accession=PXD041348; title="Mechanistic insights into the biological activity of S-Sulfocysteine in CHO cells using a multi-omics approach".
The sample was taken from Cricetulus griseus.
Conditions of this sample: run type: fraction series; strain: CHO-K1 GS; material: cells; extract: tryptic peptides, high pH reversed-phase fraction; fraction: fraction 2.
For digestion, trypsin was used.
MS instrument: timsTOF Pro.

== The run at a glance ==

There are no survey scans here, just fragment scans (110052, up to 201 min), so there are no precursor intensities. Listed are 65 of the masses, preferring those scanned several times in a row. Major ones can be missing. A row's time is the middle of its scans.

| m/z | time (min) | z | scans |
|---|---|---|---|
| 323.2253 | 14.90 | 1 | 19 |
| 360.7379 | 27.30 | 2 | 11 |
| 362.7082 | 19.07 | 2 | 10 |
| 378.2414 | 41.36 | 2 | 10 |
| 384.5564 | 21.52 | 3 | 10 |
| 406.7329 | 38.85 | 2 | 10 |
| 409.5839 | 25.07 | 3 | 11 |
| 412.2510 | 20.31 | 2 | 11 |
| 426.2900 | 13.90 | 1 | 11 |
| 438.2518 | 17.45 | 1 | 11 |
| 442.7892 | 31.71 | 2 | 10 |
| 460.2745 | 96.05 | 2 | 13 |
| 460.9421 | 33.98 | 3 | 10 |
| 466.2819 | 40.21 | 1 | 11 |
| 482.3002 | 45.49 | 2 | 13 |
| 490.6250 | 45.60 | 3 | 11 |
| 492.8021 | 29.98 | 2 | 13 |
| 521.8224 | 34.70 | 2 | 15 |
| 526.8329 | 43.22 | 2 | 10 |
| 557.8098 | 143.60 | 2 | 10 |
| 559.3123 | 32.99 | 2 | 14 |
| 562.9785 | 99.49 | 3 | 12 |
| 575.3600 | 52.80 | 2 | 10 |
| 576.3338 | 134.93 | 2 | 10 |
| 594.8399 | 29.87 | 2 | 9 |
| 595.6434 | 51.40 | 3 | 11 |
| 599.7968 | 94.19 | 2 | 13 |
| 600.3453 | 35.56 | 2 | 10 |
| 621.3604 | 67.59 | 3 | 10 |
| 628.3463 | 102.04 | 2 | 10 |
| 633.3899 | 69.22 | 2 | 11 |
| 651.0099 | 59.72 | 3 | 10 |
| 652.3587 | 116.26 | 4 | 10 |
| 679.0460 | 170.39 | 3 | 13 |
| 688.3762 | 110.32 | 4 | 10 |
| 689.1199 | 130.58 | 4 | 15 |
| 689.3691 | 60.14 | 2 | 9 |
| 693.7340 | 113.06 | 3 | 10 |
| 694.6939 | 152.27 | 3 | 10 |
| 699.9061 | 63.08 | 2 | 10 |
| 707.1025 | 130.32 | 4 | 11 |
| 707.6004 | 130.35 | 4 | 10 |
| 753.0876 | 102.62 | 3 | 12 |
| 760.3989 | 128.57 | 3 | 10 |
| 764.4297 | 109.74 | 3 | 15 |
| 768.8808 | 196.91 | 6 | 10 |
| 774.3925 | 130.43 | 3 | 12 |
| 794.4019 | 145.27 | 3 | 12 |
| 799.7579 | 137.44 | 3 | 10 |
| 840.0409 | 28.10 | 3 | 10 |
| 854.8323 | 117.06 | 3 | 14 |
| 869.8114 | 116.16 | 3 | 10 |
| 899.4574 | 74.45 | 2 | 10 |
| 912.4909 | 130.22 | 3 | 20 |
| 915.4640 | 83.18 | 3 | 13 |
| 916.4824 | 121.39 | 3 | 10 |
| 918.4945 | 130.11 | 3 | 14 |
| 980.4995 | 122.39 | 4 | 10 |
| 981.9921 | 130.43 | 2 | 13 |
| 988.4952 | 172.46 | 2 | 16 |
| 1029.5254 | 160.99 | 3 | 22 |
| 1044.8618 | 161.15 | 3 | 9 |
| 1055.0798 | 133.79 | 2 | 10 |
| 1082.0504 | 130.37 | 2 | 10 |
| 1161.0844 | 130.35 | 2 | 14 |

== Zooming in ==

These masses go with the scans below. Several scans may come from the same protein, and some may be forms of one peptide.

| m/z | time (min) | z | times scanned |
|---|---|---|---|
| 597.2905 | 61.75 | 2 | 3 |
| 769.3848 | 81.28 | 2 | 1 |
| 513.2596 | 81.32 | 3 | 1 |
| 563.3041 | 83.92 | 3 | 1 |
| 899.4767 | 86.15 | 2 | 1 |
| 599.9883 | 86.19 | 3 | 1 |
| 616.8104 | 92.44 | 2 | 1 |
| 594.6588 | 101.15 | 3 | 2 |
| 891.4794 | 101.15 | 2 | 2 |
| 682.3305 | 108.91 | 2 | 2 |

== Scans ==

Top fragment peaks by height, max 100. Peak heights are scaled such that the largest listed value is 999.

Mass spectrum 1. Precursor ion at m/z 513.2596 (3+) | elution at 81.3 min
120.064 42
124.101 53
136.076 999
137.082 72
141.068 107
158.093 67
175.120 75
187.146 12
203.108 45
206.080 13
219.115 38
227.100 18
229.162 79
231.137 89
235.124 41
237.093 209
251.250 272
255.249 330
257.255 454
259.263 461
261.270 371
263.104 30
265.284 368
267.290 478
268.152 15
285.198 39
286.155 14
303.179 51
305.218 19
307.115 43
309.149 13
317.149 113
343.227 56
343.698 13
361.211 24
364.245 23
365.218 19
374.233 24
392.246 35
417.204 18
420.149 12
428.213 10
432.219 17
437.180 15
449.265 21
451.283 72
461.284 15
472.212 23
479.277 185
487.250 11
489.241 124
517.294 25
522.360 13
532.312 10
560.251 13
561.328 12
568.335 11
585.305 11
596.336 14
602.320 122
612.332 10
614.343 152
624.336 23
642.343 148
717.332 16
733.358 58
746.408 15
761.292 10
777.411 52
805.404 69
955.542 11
Best match: [+304.2071]-SSYYMIGEQR
Posterior probability: 99%
Other possibilities: none
From: Nicotinamide N-methyltransferase (Nnmt, G3I227)
Identified fragments: 175.120 y1; 303.179 y2; 432.219 y3; 489.241 y4; 602.320 y5; 733.358 y6; 392.246 b1; 479.277 b2; 642.343 b3; 805.404 b4; 158.093 y1-NH3; 286.155 y2-NH3; 472.212 y4-NH3; 585.305 y5-NH3; 624.336 b3-H2O; 364.245 a1; 451.283 a2; 614.343 a3; 777.411 a4; 428.213 internal-IGEQ; 136.076 Imm-Y

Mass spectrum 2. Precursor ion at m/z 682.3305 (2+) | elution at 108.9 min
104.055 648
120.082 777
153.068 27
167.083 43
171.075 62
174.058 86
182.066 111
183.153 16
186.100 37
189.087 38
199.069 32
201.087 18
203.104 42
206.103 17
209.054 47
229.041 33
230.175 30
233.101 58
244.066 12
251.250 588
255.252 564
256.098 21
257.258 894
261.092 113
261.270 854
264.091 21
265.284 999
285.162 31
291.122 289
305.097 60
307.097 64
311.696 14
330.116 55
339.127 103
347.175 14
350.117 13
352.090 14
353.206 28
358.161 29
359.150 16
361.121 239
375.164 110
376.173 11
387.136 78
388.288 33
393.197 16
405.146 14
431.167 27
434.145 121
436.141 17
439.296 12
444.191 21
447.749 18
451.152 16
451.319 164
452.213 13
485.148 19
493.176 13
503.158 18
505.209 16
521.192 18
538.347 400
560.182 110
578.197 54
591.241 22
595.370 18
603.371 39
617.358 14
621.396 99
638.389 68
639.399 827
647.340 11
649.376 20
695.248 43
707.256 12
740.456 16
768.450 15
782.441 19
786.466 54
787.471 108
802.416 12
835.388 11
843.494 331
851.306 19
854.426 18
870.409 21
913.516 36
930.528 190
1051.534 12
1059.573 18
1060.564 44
Best match: [+42.0106]-MMESGFTSK[+304.2071]
Posterior probability: 99%
Other possibilities: none
From: Nicotinamide N-methyltransferase (Nnmt, G3I227)
Identified fragments: 451.319 y1; 538.347 y2; 639.399 y3; 786.466 y4; 843.494 y5; 930.528 y6; 1059.573 y7; 174.058 b1; 305.097 b2; 434.145 b3; 578.197 b5; 621.396 y3-H2O; 768.450 y4-H2O; 503.158 b4-H2O; 560.182 b5-H2O; 707.256 b6-H2O; 405.146 internal-MESG; 104.055 Imm-M; 120.082 Imm-F

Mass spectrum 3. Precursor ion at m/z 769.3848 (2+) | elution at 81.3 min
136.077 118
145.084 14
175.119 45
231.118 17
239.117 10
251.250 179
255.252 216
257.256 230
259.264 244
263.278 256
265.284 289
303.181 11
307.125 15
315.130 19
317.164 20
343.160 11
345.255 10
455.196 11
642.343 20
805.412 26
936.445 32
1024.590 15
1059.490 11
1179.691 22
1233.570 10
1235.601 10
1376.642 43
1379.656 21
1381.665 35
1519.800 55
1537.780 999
Same neutral mass as scan 1, in a different charge state and at about the same time. The peaks in common include scan 1's b3, b4, y1 and y2.
Best match: [+304.2071]-SSYYMIGEQR
Posterior probability: 90%
Other possibilities: none
From: Nicotinamide N-methyltransferase (Nnmt, G3I227)
Identified fragments: 175.119 y1; 303.181 y2; 1059.490 y8; 642.343 b3; 805.412 b4; 936.445 b5; 1235.601 b8; 136.077 Imm-Y

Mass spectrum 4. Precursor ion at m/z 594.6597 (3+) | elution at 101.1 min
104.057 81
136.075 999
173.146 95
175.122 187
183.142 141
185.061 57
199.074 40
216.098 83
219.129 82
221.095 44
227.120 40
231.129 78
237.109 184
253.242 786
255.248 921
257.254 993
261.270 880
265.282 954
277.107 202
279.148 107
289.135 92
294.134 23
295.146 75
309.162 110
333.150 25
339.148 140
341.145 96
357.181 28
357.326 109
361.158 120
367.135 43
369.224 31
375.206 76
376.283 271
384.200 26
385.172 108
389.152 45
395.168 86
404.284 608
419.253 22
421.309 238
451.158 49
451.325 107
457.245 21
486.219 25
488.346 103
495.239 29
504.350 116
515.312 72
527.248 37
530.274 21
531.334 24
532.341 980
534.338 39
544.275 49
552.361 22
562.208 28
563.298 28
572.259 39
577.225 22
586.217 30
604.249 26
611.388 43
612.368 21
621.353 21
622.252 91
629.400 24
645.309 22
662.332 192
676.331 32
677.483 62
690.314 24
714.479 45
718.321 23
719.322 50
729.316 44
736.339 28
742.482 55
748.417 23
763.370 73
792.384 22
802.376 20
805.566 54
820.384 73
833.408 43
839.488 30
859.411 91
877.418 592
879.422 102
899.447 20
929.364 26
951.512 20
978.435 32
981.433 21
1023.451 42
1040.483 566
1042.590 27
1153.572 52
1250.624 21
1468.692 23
Best match: [+304.2071]-VQPIYGGTNEIMR
Posterior probability: 99%
Other possibilities: none
From: Long-chain specific acyl-CoA dehydrogenase, mitochondrial (Acadl, A0A061IJV6)
Identified fragments: 175.122 y1; 662.332 y5; 763.370 y6; 820.384 y7; 877.418 y8; 1040.483 y9; 1153.572 y10; 1250.624 y11; 404.284 b1; 532.341 b2; 629.400 b3; 742.482 b4; 289.135 y2-NH3; 530.274 y4-H2O; 645.309 y5-NH3; 802.376 y7-H2O; 859.411 y8-H2O; 1023.451 y9-NH3; 515.312 b2-NH3; 611.388 b3-H2O; 612.368 b3-NH3; 376.283 a1; 504.350 a2; 216.098 internal-GGT; 357.181 internal-NEI; 136.075 Imm-Y

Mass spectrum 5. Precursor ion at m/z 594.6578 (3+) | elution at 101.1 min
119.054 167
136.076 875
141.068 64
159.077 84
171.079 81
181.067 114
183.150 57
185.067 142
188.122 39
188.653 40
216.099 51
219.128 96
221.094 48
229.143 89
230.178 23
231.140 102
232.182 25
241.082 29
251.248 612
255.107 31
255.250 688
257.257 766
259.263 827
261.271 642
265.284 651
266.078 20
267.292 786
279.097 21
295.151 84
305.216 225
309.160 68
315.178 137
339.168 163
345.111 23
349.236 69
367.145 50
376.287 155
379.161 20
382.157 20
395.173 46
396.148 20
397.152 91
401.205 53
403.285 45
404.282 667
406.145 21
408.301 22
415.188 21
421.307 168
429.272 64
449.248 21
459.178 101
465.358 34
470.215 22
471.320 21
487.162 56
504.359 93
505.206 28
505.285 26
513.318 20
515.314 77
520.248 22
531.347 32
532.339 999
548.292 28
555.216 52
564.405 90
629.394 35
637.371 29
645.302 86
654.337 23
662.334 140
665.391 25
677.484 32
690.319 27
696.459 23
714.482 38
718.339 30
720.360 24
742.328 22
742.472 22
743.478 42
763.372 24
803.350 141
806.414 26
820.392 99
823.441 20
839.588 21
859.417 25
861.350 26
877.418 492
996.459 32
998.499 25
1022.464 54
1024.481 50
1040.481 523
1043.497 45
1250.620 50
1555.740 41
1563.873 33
Same precursor as scan 4 and at about the same time. The peaks in common include that scan's b3, b4, y5, y6, y7, y8, y9 and y11.
Best match: [+304.2071]-VQPIYGGTNEIMR
Posterior probability: 99%
Other possibilities: none
From: Long-chain specific acyl-CoA dehydrogenase, mitochondrial (Acadl, A0A061IJV6)
Identified fragments: 548.292 y4; 662.334 y5; 763.372 y6; 820.392 y7; 877.418 y8; 1040.481 y9; 1250.620 y11; 404.282 b1; 532.339 b2; 629.394 b3; 742.472 b4; 645.302 y5-NH3; 859.417 y8-H2O; 1022.464 y9-H2O; 515.314 b2-NH3; 376.287 a1; 714.482 a4; 216.099 internal-GGT; 379.161 internal-YGGT; 136.076 Imm-Y; 305.216 cleaved tag

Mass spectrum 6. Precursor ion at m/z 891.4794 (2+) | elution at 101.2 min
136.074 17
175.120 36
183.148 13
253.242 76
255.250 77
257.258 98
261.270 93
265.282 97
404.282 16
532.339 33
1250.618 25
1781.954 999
The same neutral mass as scan 5, in a different charge state and at about the same time. Recurring here: scan 5's b1, b2 and y11.
Best match: [+304.2071]-VQPIYGGTNEIMR
Posterior probability: 90%
Other possibilities: none
From: Long-chain specific acyl-CoA dehydrogenase, mitochondrial (Acadl, A0A061IJV6)
Identified fragments: 175.120 y1; 1250.618 y11; 404.282 b1; 532.339 b2; 1781.954 prec; 136.074 Imm-Y

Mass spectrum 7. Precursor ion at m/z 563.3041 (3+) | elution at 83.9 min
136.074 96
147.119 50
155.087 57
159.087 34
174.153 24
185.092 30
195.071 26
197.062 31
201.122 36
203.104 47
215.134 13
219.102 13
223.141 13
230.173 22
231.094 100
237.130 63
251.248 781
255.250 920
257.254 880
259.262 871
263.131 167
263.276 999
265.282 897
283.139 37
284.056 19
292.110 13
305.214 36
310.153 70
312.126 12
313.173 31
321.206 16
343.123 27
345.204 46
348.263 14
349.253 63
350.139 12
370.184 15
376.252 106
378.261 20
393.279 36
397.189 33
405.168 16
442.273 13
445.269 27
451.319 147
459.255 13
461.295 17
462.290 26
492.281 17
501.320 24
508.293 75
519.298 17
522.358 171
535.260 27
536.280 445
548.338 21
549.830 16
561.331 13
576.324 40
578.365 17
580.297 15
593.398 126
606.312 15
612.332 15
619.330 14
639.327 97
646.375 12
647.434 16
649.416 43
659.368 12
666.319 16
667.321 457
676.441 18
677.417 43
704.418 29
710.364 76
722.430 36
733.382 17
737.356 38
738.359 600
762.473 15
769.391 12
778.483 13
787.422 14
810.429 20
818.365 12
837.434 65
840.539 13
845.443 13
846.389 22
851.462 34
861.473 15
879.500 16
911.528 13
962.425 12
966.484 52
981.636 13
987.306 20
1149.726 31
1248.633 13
Best match: [+304.2071]-AC[+57.0215]MAVEEAAK[+304.2071]
Posterior probability: 99%
Other possibilities: none
From: Zinc finger SWIM domain-containing protein 8 isoform X2 (Zswim8, A0A9J7J604)
Identified fragments: 451.319 y1; 522.358 y2; 593.398 y3; 722.430 y4; 376.252 b1; 536.280 b2; 667.321 b3; 738.359 b4; 837.434 b5; 966.484 b6; 704.418 y4-H2O; 348.263 a1; 508.293 a2; 639.327 a3; 710.364 a4; 305.214 cleaved tag

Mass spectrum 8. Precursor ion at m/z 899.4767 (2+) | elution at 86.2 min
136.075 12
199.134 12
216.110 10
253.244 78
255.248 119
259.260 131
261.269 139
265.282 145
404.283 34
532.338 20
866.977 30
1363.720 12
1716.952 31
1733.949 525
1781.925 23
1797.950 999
Best match: [+304.2071]-VQPIYGGTNEIM[+15.9949]R
Posterior probability: 90%
Other possibilities: none
From: Long-chain specific acyl-CoA dehydrogenase, mitochondrial (Acadl, A0A061IJV6)
Identified fragments: 404.283 b1; 532.338 b2; 1363.720 b10; 1797.950 prec; 136.075 Imm-Y

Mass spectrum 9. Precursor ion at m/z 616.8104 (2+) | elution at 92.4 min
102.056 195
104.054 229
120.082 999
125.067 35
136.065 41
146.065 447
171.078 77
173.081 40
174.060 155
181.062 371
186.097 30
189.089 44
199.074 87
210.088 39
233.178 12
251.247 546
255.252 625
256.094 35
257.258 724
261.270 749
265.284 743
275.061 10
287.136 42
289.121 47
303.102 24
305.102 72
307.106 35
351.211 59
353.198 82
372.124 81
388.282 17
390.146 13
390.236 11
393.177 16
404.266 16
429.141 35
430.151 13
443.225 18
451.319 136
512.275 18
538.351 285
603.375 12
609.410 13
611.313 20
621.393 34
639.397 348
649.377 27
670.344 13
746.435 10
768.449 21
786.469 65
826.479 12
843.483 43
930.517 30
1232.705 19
Relative to scan 2, the neutral mass is about 131.04 Da lighter. Shared peaks include that scan's b1, y1, y2, y3, y4, y5 and y6. Shifted by that mass: scan 2's b3 to 303.102 (b2 here).
Best match: [+42.0106]-MESGFTSK[+304.2071]
Posterior probability: 99%
Other possibilities: none
From: Nicotinamide N-methyltransferase (Nnmt, G3I227)
Identified fragments: 451.319 y1; 538.351 y2; 639.397 y3; 786.469 y4; 843.483 y5; 930.517 y6; 174.060 b1; 303.102 b2; 621.393 y3-H2O; 768.449 y4-H2O; 372.124 b3-H2O; 429.141 b4-H2O; 146.065 a1; 393.177 internal-SGFT; 102.056 Imm-E; 104.054 Imm-M; 120.082 Imm-F

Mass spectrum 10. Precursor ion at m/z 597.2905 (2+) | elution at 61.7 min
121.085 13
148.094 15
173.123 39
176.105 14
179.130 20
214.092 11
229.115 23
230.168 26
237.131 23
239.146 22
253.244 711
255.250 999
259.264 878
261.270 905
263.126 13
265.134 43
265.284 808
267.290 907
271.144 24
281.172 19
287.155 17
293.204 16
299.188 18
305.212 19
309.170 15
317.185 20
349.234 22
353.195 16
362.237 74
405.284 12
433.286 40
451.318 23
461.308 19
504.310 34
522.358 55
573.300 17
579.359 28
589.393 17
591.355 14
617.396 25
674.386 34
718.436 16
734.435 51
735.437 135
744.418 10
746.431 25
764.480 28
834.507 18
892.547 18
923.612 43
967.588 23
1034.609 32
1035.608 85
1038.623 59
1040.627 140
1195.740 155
Best match: unassigned

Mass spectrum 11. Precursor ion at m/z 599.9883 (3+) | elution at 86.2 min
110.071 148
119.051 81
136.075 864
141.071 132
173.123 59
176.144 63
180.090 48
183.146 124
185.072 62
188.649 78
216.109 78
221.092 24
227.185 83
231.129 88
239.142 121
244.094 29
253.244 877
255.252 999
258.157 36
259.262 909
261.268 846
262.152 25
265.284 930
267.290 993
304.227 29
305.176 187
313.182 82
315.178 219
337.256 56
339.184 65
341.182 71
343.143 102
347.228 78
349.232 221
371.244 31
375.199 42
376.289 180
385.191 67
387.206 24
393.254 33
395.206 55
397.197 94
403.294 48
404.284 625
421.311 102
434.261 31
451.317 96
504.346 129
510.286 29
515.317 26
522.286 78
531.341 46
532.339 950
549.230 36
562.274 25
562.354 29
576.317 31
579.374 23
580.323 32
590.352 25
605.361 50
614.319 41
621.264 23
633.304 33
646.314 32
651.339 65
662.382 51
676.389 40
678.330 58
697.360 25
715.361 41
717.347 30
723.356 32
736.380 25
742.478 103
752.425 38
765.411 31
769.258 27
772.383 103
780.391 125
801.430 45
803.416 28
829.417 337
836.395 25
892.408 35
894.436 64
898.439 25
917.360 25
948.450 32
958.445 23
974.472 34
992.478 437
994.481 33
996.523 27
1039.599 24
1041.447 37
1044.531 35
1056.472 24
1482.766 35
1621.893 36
Relative to scan 4, the neutral mass is about 15.99 Da heavier. Recurring here: that scan's b1, b2 and b4. Shifted by that mass: scan 4's y5 to 678.330, y9 to 1056.472.
Best match: [+304.2071]-VQPIYGGTNEIM[+15.9949]R
Posterior probability: 90%
Other possibilities: none
From: Long-chain specific acyl-CoA dehydrogenase, mitochondrial (Acadl, A0A061IJV6)
Identified fragments: 678.330 y5; 836.395 y7; 1056.472 y9; 404.284 b1; 532.339 b2; 742.478 b4; 258.157 y2-CH4SO; 829.417 y8-CH4SO; 992.478 y9-CH4SO; 515.317 b2-NH3; 376.289 a1; 504.346 a2; 136.075 Imm-Y

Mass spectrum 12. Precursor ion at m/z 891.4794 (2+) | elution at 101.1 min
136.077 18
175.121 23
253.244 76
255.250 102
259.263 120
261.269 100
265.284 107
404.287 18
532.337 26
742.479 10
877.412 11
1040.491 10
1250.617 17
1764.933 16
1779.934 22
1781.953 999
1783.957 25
Same precursor as scan 6 and at about the same time. Recurring here: that scan's b1, b2, y1 and y11.
Best match: [+304.2071]-VQPIYGGTNEIMR
Posterior probability: 90%
Other possibilities: none
From: Long-chain specific acyl-CoA dehydrogenase, mitochondrial (Acadl, A0A061IJV6)
Identified fragments: 175.121 y1; 877.412 y8; 1040.491 y9; 1250.617 y11; 404.287 b1; 532.337 b2; 742.479 b4; 1781.953 prec; 136.077 Imm-Y

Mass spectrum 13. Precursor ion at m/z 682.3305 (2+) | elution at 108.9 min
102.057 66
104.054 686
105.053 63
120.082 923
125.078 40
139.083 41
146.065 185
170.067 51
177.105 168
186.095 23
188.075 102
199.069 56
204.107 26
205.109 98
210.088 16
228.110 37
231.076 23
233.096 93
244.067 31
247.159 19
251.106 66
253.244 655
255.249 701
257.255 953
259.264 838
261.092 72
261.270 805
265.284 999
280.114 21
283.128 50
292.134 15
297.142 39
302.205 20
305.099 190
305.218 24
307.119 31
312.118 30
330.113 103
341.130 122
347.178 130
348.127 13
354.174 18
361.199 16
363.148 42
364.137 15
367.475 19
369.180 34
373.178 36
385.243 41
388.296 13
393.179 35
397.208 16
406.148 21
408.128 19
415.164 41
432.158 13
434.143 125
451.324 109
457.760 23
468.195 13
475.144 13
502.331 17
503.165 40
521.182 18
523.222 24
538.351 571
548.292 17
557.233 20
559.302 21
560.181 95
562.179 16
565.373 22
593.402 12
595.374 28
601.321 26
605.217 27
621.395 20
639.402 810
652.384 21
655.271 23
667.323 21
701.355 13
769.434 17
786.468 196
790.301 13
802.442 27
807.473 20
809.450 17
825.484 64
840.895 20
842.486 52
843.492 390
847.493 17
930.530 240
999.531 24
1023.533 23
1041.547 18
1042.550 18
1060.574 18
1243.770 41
The same precursor as scan 2 and at about the same time. Recurring here: scan 2's b2, b3, y1, y2, y3, y4, y5 and y6.
Best match: [+42.0106]-MMESGFTSK[+304.2071]
Posterior probability: 99%
Other possibilities: none
From: Nicotinamide N-methyltransferase (Nnmt, G3I227)
Identified fragments: 451.324 y1; 538.351 y2; 639.402 y3; 786.468 y4; 843.492 y5; 930.530 y6; 305.099 b2; 434.143 b3; 521.182 b4; 621.395 y3-H2O; 769.434 y4-NH3; 825.484 y5-H2O; 1041.547 y7-H2O; 1042.550 y7-NH3; 503.165 b4-H2O; 560.181 b5-H2O; 146.065 a1; 406.148 a3; 393.179 internal-SGFT; 104.054 Imm-M; 120.082 Imm-F; 305.218 cleaved tag

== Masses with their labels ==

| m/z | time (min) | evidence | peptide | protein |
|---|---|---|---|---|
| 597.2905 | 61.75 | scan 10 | unlabelled | - |
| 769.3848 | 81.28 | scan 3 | [+304.2071]-SSYYMIGEQR | Nnmt |
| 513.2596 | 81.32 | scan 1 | [+304.2071]-SSYYMIGEQR | Nnmt |
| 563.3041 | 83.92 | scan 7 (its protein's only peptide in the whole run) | [+304.2071]-AC[+57.0215]MAVEEAAK[+304.2071] | Zswim8 (rests on one peptide) |
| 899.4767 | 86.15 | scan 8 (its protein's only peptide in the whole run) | [+304.2071]-VQPIYGGTNEIM[+15.9949]R | Acadl (rests on one peptide) |
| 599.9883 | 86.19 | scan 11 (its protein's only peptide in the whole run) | [+304.2071]-VQPIYGGTNEIM[+15.9949]R | Acadl (rests on one peptide) |
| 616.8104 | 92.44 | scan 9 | [+42.0106]-MESGFTSK[+304.2071] | Nnmt |
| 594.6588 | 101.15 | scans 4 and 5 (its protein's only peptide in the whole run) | [+304.2071]-VQPIYGGTNEIMR | Acadl (rests on one peptide) |
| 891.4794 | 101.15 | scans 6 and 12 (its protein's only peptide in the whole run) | [+304.2071]-VQPIYGGTNEIMR | Acadl (rests on one peptide) |
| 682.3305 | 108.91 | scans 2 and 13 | [+42.0106]-MMESGFTSK[+304.2071] | Nnmt |

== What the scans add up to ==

- Scans 1, 2, 3, 9 and 13: 3 peptides of Nicotinamide N-methyltransferase (Nnmt, G3I227). These scans cover residues 1-9 and 202-211 of its 265 residues.